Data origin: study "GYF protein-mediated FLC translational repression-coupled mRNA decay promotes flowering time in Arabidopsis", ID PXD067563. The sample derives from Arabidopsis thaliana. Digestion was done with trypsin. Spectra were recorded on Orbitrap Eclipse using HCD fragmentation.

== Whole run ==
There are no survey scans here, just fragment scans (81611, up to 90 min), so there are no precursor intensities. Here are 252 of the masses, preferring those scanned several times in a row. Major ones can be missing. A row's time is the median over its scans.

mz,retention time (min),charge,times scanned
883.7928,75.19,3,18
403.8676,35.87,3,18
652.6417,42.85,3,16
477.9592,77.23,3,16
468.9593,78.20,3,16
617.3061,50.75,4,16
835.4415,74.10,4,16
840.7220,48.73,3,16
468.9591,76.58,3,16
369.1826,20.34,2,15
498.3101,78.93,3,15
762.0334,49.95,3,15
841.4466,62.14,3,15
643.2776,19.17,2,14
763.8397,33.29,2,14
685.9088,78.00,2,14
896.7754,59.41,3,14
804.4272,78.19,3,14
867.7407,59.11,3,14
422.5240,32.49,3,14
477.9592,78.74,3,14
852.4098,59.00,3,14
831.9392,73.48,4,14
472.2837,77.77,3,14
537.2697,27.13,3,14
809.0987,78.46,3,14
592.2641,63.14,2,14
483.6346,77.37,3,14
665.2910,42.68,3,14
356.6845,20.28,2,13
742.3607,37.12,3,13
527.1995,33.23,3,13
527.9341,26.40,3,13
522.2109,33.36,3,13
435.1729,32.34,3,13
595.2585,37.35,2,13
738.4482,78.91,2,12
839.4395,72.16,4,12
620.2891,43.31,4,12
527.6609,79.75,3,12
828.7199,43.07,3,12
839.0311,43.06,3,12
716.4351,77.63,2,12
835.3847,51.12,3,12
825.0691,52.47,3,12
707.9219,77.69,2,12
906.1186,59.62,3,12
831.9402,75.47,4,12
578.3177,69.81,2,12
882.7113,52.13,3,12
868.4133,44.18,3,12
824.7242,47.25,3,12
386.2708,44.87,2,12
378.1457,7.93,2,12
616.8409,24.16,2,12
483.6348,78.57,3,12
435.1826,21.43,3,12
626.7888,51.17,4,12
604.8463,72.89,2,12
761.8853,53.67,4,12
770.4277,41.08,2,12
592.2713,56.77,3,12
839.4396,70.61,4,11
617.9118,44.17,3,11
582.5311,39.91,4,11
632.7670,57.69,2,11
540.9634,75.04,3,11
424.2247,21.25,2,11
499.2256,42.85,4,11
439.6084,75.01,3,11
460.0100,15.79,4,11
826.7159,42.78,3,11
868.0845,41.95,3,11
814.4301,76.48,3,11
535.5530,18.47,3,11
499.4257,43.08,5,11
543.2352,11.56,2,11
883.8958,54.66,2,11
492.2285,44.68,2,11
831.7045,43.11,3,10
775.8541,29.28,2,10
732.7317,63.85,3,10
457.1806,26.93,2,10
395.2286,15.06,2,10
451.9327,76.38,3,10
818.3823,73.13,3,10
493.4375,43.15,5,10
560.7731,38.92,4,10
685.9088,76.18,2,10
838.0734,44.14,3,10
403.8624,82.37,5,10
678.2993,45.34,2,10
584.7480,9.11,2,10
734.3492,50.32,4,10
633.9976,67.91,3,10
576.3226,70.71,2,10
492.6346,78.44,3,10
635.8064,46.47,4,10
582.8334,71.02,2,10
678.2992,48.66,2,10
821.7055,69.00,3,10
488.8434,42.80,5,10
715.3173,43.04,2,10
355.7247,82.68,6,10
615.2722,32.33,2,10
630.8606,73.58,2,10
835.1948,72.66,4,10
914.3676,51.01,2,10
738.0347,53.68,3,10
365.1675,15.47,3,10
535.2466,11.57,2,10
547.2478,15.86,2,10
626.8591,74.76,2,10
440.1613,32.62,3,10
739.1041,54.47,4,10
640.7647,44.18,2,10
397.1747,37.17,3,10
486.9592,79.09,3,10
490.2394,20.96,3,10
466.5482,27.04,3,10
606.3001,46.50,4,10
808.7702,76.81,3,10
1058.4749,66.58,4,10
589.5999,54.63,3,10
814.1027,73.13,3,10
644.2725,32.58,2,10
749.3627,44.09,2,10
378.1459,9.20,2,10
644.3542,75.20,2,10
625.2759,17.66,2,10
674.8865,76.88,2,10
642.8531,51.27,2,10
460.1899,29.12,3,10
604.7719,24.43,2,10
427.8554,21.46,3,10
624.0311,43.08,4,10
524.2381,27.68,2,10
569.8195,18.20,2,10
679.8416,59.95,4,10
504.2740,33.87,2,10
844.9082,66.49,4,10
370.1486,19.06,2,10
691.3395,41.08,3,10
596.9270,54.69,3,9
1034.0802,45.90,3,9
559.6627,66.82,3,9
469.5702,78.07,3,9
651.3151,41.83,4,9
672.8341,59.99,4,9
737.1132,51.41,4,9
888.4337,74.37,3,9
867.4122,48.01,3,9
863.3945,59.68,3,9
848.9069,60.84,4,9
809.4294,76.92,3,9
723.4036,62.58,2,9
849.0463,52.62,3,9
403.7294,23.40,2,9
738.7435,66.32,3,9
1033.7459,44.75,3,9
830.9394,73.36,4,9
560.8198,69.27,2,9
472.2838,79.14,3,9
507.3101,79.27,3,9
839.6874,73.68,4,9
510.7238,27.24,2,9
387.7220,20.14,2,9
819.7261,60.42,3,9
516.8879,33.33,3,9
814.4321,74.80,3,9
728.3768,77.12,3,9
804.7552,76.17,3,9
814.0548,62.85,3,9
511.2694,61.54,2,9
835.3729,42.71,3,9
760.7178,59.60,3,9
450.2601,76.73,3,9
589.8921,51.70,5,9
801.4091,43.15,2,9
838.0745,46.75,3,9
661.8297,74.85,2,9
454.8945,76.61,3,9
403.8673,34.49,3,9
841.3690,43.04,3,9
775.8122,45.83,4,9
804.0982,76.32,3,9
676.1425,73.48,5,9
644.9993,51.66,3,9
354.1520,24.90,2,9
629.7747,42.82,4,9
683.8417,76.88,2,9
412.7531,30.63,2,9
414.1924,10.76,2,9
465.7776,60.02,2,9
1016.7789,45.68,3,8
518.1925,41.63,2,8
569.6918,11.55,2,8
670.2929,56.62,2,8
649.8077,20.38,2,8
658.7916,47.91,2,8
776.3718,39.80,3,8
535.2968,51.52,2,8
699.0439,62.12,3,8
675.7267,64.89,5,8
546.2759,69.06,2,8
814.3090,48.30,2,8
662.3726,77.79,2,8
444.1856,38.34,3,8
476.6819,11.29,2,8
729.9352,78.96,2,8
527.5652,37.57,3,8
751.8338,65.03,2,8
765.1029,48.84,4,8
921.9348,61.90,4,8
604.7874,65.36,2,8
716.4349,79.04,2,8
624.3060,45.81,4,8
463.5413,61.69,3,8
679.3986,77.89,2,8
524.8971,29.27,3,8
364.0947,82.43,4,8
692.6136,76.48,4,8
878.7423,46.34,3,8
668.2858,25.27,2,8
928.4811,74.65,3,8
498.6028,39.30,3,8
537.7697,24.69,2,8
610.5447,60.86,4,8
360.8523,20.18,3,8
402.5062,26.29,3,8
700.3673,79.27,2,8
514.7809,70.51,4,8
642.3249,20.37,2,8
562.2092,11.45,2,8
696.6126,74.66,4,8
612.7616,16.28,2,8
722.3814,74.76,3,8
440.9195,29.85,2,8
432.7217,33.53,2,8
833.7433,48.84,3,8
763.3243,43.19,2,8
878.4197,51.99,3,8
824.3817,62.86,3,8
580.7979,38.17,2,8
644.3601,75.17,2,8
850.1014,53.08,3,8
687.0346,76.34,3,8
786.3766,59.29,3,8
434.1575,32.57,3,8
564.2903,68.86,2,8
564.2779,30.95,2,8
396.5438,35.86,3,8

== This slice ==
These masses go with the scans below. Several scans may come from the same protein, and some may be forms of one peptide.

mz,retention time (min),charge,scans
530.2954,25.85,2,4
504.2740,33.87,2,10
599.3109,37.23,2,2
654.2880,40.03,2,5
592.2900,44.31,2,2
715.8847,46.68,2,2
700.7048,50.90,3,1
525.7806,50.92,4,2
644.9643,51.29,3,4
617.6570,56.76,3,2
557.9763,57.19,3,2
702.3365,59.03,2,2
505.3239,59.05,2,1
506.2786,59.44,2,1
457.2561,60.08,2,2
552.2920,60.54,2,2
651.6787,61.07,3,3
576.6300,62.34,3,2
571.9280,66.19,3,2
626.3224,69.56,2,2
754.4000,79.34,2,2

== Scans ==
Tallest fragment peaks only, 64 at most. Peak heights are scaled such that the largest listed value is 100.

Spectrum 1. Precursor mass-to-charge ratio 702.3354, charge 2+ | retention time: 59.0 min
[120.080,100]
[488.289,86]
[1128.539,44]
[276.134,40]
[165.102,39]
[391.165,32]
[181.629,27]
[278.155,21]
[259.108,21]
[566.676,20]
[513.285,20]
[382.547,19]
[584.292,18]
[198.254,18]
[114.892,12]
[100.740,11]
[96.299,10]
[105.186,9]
Ranked matches:
* FQDYFSGAPLMK [good]
Protein: Probable pre-mRNA-splicing factor ATP-dependent RNA helicase DEAH2 (At3g62310, Q9LZQ9)
Peak assignments:
Imm-F	120.080
y4	488.289
y10	1128.539
b2	276.134
b3	391.165
y2	278.155
b2-NH3	259.108

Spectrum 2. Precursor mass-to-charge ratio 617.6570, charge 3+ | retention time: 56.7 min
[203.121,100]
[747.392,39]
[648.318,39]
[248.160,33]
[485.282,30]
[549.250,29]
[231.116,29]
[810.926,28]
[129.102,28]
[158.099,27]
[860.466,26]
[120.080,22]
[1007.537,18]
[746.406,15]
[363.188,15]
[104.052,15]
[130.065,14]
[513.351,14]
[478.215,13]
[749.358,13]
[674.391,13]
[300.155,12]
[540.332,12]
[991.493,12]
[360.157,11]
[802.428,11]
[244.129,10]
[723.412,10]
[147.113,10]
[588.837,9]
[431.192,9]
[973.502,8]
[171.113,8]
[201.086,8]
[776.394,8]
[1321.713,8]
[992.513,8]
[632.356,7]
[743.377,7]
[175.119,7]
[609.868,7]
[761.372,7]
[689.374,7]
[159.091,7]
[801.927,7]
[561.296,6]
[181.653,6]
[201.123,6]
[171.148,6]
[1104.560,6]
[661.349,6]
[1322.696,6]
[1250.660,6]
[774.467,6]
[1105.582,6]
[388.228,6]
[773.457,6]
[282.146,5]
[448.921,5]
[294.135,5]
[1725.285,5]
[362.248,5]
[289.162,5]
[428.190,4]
Ranked matches:
* MVEAVADKFIVVADDTK [firm]
Protein: Probable ribose-5-phosphate isomerase 3, chloroplastic (RPI3, Q9S726)
Peak assignments:
a2	203.121
y7	747.392
y6	648.318
y2	248.160
y5	549.250
b2	231.116
y15++	810.926
y1-H2O	129.102
y8	860.466
Imm-F	120.080
y9	1007.537
y14++	746.406
y3	363.188
Imm-M	104.052
y4	478.215
internal VEA	300.155
b9	991.493
b3	360.157
y15-NH3++	802.428
internal DK	244.129
y1	147.113
b4	431.192
internal AV	171.113
internal EA	201.086
y12	1321.713
y15-H2O++	801.927
b10	1104.560
y12++	661.349
y11	1250.660
internal VEA-H2O	282.146

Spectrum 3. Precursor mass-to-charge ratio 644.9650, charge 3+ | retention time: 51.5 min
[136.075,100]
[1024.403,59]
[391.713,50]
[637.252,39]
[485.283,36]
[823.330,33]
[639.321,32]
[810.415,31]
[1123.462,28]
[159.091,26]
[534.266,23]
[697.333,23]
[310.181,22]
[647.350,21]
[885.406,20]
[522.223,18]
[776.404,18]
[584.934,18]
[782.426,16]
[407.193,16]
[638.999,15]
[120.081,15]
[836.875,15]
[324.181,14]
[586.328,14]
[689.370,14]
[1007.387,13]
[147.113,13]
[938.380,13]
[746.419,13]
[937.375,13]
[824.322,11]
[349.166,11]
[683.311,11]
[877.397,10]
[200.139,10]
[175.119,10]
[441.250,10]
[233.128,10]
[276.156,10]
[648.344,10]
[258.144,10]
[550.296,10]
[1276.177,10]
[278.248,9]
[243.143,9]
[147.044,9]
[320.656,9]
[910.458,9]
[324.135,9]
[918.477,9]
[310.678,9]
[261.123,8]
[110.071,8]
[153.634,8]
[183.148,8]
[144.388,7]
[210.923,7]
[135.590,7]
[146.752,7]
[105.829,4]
Ranked matches:
* YPIEHGIVSNWDDMEK [firm]
Protein: Actin-7 (ACT7, P53492) (or a close relative)
Peak assignments:
Imm-Y	136.075
y8	1024.403
y5	637.252
y6	823.330
b7	810.415
y9	1123.462
Imm-W	159.091
internal PIEHG	534.266
b6	697.333
internal PIEHGI	647.350
y15++	885.406
y4	522.223
y3	407.193
y14++	836.875
y8-NH3	1007.387
y1	147.113
y7 isotope	938.380
y7	937.375
b6++	349.166
a2	233.128
y2	276.156
y2-H2O	258.144
b5++	320.656
b2	261.123
Imm-H	110.071

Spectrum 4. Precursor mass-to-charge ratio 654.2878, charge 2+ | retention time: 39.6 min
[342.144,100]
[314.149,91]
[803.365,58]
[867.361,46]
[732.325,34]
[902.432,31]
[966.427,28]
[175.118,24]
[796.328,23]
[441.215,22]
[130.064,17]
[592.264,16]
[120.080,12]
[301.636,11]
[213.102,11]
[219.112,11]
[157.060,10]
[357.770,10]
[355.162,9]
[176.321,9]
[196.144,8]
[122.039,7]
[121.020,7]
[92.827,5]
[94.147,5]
Ranked matches: none found

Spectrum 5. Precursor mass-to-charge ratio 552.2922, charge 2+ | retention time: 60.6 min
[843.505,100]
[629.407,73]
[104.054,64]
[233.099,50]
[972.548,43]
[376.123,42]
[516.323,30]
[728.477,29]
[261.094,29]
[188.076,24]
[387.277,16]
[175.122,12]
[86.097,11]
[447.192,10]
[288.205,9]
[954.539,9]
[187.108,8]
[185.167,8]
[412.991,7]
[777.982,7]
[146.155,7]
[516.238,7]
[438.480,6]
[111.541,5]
Ranked matches:
* MEDVLEVLR [firm]
Protein: Histidine biosynthesis bifunctional protein hisIE, chloroplastic (HISN2, O82768)
Peak assignments:
y7	843.505
y5	629.407
Imm-M	104.054
a2	233.099
y8	972.548
b3	376.123
y4	516.323
y6	728.477
b2	261.094
y3	387.277
y1	175.122
Imm-L/I	86.097
y2	288.205
y8-H2O	954.539

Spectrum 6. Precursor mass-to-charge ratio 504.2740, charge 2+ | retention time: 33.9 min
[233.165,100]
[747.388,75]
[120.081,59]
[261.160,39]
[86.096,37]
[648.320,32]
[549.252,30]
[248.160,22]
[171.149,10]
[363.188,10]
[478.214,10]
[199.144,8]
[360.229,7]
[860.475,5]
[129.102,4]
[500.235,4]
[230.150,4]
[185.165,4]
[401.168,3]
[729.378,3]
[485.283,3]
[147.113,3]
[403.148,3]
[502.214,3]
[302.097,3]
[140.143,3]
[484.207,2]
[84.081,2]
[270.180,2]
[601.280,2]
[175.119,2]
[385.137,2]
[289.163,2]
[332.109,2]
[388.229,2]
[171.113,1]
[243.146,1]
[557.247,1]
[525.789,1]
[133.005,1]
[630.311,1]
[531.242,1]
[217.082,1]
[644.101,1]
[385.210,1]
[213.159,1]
Against scan 2, this peptide measures about 843.42 Da lighter. Recurring here: that scan's y1, y2, y3, y4, y5, y6, y7 and y8.
Ranked matches:
* FIVVADDTK [firm]
Protein: Probable ribose-5-phosphate isomerase 3, chloroplastic (RPI3, Q9S726)
Peak assignments:
a2	233.165
y7	747.388
Imm-F	120.081
b2	261.160
Imm-L/I	86.096
y6	648.320
y5	549.252
y2	248.160
internal VV-CO	171.149
y3	363.188
y4	478.214
internal VV	199.144
b3	360.229
y8	860.475
y1-H2O	129.102
y2-H2O	230.150
internal IV-CO	185.165
internal VADD	401.168
y7-H2O	729.378
y1	147.113
internal ADDT	403.148
internal ADD	302.097
Imm-K-NH3	84.081
internal VVA	270.180
internal DDT	332.109
internal VA	171.113
b2-H2O	243.146
y6-H2O	630.311
y5-H2O	531.242
internal DT	217.082
internal VVAD	385.210
internal IV	213.159

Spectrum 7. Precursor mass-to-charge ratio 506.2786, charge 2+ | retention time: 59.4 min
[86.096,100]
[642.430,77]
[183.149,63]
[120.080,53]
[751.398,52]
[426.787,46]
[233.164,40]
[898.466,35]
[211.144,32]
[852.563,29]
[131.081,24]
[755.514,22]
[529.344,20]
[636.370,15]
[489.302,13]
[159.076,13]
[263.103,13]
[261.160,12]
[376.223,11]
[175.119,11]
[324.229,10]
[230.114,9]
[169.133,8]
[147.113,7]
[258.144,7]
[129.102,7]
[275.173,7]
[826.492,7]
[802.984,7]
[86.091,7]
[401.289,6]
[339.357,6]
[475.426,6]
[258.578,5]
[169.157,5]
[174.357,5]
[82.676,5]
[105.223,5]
Ranked matches:
* IFDFLTQK [firm]
Protein: Transducin/WD40 repeat-like superfamily protein (At3g53390, F4JAE0)
Peak assignments:
Imm-L/I	86.096
Imm-F	120.080
y6	751.398
a2	233.164
y7	898.466
y5	636.370
y4	489.302
internal FD	263.103
b2	261.160
internal TQ	230.114
y1	147.113
y2-NH3	258.144
y1-H2O	129.102
y2	275.173

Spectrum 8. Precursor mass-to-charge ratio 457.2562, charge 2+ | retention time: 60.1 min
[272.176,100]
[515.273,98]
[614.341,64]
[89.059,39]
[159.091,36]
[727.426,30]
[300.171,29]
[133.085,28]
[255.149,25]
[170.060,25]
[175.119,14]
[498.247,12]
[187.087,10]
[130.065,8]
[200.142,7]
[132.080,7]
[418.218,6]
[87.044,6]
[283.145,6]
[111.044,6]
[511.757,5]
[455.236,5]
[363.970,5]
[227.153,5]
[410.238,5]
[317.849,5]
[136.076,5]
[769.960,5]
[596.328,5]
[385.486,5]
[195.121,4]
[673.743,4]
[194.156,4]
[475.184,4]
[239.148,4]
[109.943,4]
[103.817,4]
Ranked matches:
* WIVPGWR [tentative]
* WLVPGWR [tentative]
Leucine and isoleucine cannot be told apart here.
Protein: Probable aminotransferase TAT4 (At4g23590, Q8VYP2) (or a close relative)
Peak assignments under the best match:
a2	272.176
y4	515.273
y5	614.341
Imm-W	159.091
y6	727.426
b2	300.171
y1	175.119
y4-NH3	498.247
y3	418.218

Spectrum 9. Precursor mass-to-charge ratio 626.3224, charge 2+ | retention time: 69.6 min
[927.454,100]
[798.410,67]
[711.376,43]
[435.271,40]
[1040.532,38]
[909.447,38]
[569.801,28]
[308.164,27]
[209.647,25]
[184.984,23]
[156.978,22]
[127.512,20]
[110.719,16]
Ranked matches:
* NPLESFELFR [firm]
Protein: Probable acyl-activating enzyme 18, peroxisomal (AAE18, Q84P17)
Peak assignments:
y7	927.454
y6	798.410
y5	711.376
y3	435.271
y8	1040.532
y7-H2O	909.447
b3-NH3	308.164

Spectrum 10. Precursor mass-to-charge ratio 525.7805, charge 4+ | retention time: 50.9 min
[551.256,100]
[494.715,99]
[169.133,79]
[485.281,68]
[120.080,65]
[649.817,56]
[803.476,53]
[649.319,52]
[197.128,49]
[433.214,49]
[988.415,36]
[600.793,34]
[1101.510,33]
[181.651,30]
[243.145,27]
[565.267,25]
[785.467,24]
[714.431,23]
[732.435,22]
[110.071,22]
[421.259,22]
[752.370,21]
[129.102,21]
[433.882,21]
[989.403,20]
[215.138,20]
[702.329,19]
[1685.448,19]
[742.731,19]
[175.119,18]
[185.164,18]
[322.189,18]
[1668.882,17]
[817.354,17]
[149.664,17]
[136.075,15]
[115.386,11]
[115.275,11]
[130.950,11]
Ranked matches:
* LGIHPLTAPVLGNDHNEFR [firm]
Protein: Uncharacterized protein (AN1_LOCUS12521, A0A654F7D2)
Peak assignments:
y9++	551.256
y8++	494.715
internal PV-CO	169.133
Imm-F	120.080
y11++ isotope	649.817
b8	803.476
y11++	649.319
internal PV	197.128
y11+++	433.214
y8	988.415
y10++	600.793
y9	1101.510
y4	565.267
b8-H2O	785.467
b7-H2O	714.431
b7	732.435
Imm-H	110.071
b4	421.259
internal LT	215.138
y5	702.329
y1	175.119
y2	322.189
y6	817.354

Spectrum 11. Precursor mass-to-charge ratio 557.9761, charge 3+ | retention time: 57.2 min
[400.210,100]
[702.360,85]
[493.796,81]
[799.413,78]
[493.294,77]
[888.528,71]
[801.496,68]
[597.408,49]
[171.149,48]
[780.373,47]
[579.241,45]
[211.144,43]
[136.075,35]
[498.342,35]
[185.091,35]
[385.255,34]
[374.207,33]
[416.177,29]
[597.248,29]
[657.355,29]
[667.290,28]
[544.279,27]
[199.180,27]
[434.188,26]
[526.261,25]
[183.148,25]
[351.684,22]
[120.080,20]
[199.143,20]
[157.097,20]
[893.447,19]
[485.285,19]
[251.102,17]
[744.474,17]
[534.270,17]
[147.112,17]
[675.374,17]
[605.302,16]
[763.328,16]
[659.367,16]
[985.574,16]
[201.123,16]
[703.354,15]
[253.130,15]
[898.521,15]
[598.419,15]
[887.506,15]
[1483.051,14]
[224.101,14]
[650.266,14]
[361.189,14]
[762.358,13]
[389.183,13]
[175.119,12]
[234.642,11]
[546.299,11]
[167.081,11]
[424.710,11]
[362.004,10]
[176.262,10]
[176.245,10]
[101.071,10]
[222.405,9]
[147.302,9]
Ranked matches:
* VVPLYSTLPPAMQQK [firm]
Protein: Probable pre-mRNA-splicing factor ATP-dependent RNA helicase DEAH2 (At3g62310, Q9LZQ9) (or a close relative)
Peak assignments:
y7++	400.210
y6	702.360
y7	799.413
a2	171.149
Imm-Y	136.075
internal PLY	374.207
y6++	351.684
b2	199.143
y4	534.270
y1	147.112
internal PLYSTL	675.374
y5	605.302
Imm-Q	101.071

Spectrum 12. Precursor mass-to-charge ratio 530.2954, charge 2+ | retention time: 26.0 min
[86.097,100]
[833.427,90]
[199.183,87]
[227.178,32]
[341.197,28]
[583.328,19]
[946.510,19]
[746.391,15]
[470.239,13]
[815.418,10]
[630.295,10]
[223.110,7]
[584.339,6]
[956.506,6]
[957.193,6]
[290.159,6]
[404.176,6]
Ranked matches:
* ILSYIEHGK [firm]
Protein: Aldehyde dehydrogenase family 2 member C4 (ALDH2C4, Q56YU0)
Peak assignments:
Imm-L/I	86.097
y7	833.427
a2	199.183
b2	227.178
y3	341.197
y5	583.328
y8	946.510
y6	746.391
y4	470.239
y7-H2O	815.418

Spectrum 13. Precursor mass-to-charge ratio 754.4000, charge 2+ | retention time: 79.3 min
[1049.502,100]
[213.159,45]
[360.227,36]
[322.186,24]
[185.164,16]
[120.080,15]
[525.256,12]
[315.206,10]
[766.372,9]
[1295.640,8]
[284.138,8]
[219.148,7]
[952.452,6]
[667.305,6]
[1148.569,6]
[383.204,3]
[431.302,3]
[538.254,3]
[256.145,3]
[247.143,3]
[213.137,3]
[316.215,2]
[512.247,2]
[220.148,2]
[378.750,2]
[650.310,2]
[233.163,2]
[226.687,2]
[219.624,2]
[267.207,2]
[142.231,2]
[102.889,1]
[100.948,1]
Ranked matches:
* VLFVPWVETDFR [firm]
Protein: Cytochrome b6-f complex iron-sulfur subunit, chloroplastic (petC, Q9ZR03)
Peak assignments:
y8	1049.502
b2	213.159
b3	360.227
y2	322.186
a2	185.164
Imm-F	120.080
y8++	525.256
y6	766.372
y10	1295.640
internal PW	284.138
internal FV-CO	219.148
y7	952.452
y5	667.305
y9	1148.569
internal VPW	383.204
internal PW-CO	256.145
internal FV	247.143
internal PWVE	512.247

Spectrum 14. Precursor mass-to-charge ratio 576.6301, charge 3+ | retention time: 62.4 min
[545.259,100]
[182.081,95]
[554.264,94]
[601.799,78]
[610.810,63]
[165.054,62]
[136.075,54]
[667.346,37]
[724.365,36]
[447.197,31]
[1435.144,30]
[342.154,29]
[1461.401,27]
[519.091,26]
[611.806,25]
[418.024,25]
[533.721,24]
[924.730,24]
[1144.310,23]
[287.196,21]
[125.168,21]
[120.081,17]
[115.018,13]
Ranked matches:
* FGHIEGDHLTLLNVY [firm]
Protein: Probable pre-mRNA-splicing factor ATP-dependent RNA helicase DEAH2 (At3g62310, Q9LZQ9)
Peak assignments:
b10-H2O++	545.259
y1	182.081
b10++	554.264
b11-H2O++	601.799
b11++	610.810
Imm-Y	136.075
b12++	667.346
b13++	724.365
b8++	447.197
b3	342.154
Imm-F	120.081

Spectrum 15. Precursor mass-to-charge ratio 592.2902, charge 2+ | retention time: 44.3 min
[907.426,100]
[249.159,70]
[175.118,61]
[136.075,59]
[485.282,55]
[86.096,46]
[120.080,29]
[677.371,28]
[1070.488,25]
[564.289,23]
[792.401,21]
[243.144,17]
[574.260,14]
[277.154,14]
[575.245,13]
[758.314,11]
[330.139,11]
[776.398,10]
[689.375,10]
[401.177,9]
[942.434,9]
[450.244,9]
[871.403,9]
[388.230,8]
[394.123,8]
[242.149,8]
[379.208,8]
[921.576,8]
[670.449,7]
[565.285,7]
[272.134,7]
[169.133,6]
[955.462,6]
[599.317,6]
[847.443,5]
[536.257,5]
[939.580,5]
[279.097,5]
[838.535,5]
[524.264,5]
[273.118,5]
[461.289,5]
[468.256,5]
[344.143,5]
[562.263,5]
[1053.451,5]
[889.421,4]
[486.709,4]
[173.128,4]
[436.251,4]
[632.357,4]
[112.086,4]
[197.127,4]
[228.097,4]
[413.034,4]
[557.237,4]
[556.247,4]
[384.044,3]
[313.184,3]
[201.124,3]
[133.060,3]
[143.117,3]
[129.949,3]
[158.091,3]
Ranked matches:
* LYDDLNAGFR [firm]
Protein: V-type proton ATPase catalytic subunit A (VHA-A, O23654)
Peak assignments:
y8	907.426
a2	249.159
y1	175.118
Imm-Y	136.075
Imm-L/I	86.096
Imm-F	120.080
y6	677.371
y9	1070.488
y5	564.289
y7	792.401
b2	277.154
y4	450.244
internal YDD	394.123
y3	379.208
internal YD	279.097
internal DDL	344.143
y8-H2O	889.421
Imm-R-NH3	112.086
y1-NH3	158.091

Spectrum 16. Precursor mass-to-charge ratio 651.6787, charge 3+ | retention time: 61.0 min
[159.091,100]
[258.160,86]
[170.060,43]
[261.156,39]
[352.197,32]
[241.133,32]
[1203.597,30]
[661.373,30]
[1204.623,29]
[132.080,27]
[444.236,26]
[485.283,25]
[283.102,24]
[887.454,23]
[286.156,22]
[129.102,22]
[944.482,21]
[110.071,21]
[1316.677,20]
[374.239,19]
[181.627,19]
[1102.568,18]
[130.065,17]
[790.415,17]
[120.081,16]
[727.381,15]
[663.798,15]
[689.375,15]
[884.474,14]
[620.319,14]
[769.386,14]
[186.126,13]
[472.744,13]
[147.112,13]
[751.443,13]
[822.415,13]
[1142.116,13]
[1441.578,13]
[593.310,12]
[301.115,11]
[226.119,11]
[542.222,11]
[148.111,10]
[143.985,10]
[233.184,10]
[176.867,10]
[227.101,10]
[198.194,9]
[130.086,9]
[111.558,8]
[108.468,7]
Ranked matches:
* WVLTHITGTGPETWINK [firm]
Protein: Probable carboxylesterase 7 (CXE7, Q9ZQ91)
Peak assignments:
Imm-W	159.091
a2	258.160
y2	261.156
internal LTH	352.197
y11	1203.597
y5	661.373
y7++	444.236
y7	887.454
b2	286.156
y1-H2O	129.102
y8	944.482
Imm-H	110.071
y12	1316.677
y3	374.239
y10	1102.568
y6	790.415
y13++	727.381
y14-NH3++	769.386
y8++	472.744
y1	147.112
y11-H2O++	593.310
internal PE	227.101
y1-NH3	130.086

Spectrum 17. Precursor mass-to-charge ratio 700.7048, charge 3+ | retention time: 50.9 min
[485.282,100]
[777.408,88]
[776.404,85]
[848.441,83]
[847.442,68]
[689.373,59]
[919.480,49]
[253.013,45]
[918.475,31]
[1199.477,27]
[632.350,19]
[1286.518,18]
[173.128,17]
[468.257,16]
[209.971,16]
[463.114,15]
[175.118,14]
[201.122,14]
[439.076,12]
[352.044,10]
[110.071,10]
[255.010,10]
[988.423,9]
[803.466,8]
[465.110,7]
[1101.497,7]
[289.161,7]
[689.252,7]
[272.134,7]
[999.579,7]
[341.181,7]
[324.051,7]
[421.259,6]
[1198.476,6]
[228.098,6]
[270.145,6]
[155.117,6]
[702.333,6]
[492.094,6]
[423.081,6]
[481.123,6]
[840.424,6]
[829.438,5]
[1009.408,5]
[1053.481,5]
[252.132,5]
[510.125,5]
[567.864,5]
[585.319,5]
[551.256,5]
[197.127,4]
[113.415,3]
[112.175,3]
Same neutral mass as scan 10, in a different charge state and at about the same time. Shared peaks include that scan's b4, b8, y1, y5, y8, y9 and y9++.
Ranked matches:
* LGIHPLTAPVLGNDHNEFR [good]
Protein: Uncharacterized protein (AN1_LOCUS12521, A0A654F7D2)
Peak assignments:
y1	175.118
Imm-H	110.071
y8	988.423
b8	803.466
y9	1101.497
b10	999.579
b4	421.259
y5	702.333
y15++	840.424
y9++	551.256

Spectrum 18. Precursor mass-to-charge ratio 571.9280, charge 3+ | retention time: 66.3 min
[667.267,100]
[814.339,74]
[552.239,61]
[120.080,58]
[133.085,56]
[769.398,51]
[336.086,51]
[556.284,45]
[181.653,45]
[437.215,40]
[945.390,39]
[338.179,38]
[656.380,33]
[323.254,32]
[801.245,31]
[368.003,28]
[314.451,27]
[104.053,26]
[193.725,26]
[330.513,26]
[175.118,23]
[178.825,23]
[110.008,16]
Ranked matches:
* SHIFAVNMFDDFDR [firm]
Protein: Eukaryotic translation initiation factor 3 subunit B (TIF3B1, Q9C5Z1)
Peak assignments:
y5	667.267
y6	814.339
y4	552.239
Imm-F	120.080
b7	769.398
b5	556.284
y3	437.215
y7	945.390
b3	338.179
Imm-M	104.053
y1	175.118

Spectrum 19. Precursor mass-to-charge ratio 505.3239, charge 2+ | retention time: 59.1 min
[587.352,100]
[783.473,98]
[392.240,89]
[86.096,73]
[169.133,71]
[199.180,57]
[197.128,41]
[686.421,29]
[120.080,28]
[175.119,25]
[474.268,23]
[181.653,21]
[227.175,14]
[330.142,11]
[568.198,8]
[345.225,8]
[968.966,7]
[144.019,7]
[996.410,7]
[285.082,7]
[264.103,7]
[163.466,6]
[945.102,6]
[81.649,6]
Ranked matches:
* LLPVLEAVR [firm]
Protein: Folate synthesis bifunctional protein, mitochondrial (MitHPPK/DHPS, Q9SZV3)
Peak assignments:
y5	587.352
y7	783.473
y7++	392.240
Imm-L/I	86.096
internal PV-CO	169.133
a2	199.180
internal PV	197.128
y6	686.421
y1	175.119
y4	474.268
b2	227.175
y3	345.225

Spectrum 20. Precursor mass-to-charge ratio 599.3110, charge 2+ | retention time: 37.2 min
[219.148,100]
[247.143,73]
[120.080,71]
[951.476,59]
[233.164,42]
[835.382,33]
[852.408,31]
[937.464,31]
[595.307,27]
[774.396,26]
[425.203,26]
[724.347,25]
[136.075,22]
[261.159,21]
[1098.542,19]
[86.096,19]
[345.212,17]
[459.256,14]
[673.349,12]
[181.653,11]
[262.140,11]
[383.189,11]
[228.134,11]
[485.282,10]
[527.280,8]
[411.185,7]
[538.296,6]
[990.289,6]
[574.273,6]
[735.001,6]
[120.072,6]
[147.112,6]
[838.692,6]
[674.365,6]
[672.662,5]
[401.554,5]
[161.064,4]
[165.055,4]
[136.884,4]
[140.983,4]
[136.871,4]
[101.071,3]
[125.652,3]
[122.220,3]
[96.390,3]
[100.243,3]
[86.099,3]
Ranked matches:
* VFVQEGIYDK [firm]
Protein: Aldehyde dehydrogenase family 2 member C4 (ALDH2C4, Q56YU0)
Peak assignments:
a2	219.148
b2	247.143
Imm-F	120.080
y8	951.476
y7-NH3	835.382
y7	852.408
y5	595.307
y3	425.203
y6	724.347
Imm-Y	136.075
y9	1098.542
Imm-L/I	86.096
y2	262.140
internal VQ	228.134
y1	147.112
Imm-Q	101.071

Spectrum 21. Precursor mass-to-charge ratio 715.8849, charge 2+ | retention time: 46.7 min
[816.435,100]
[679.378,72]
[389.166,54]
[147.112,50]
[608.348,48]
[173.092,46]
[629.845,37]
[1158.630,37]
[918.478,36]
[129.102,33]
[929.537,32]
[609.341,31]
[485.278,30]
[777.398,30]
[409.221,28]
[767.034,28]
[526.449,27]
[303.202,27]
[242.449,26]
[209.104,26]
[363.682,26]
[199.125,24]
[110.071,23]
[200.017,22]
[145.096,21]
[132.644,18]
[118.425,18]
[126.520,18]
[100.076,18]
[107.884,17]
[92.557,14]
Ranked matches:
* ATTDLLHAGFTGVK [firm]
Protein: Thiosulfate sulfurtransferase 16, chloroplastic (STR16, Q39129)
Peak assignments:
y8	816.435
y7	679.378
b4	389.166
y1	147.112
y6	608.348
b2	173.092
y12++	629.845
y1-H2O	129.102
y3	303.202
internal HA	209.104
Imm-H	110.071
a2	145.096

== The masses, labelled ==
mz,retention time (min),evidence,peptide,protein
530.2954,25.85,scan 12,ILSYIEHGK,ALDH2C4
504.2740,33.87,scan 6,FIVVADDTK,RPI3
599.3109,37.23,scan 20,VFVQEGIYDK,ALDH2C4
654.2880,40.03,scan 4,no label,-
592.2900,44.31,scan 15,LYDDLNAGFR,VHA-A
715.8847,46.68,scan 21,ATTDLLHAGFTGVK,STR16
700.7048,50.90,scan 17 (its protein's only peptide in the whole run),LGIHPLTAPVLGNDHNEFR,Uncharacterized protein (A0A654F7D2) (rests on one peptide)
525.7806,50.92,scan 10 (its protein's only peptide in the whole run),LGIHPLTAPVLGNDHNEFR,Uncharacterized protein (A0A654F7D2) (rests on one peptide)
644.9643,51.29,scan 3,YPIEHGIVSNWDDMEK,ACT7 (or a close relative)
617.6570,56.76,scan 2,MVEAVADKFIVVADDTK,RPI3
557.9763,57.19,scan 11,VVPLYSTLPPAMQQK,At3g62310 (or a close relative)
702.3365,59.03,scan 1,FQDYFSGAPLMK,At3g62310
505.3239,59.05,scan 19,LLPVLEAVR,MitHPPK/DHPS
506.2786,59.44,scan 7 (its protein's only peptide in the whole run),IFDFLTQK,Transducin/WD40 repeat-like superfamily protein (F4JAE0) (rests on one peptide)
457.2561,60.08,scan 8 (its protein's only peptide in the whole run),WIVPGWR (I or L uncertain),At4g23590 (or a close relative) (rests on one peptide)
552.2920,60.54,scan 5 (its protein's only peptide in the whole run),MEDVLEVLR,HISN2 (rests on one peptide)
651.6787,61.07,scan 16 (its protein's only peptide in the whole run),WVLTHITGTGPETWINK,CXE7 (rests on one peptide)
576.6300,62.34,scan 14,FGHIEGDHLTLLNVY,At3g62310
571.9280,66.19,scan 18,SHIFAVNMFDDFDR,TIF3B1
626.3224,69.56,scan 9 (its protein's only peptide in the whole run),NPLESFELFR,AAE18 (rests on one peptide)
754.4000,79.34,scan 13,VLFVPWVETDFR,petC

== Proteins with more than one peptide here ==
- Scans 1, 11 and 14: 3 peptides of Probable pre-mRNA-splicing factor ATP-dependent RNA helicase DEAH2 (At3g62310, Q9LZQ9). These scans cover residues 227-238, 311-325 and 544-558 of its 726 residues. 1 of the peptides could also come from a close relative.
- Scans 2 and 6: 2 peptides of Probable ribose-5-phosphate isomerase 3, chloroplastic (RPI3, Q9S726). These scans cover residues 151-167 of its 276 residues.
- Scans 12 and 20: 2 peptides of Aldehyde dehydrogenase family 2 member C4 (ALDH2C4, Q56YU0). These scans cover residues 308-317 and 353-361 of its 501 residues.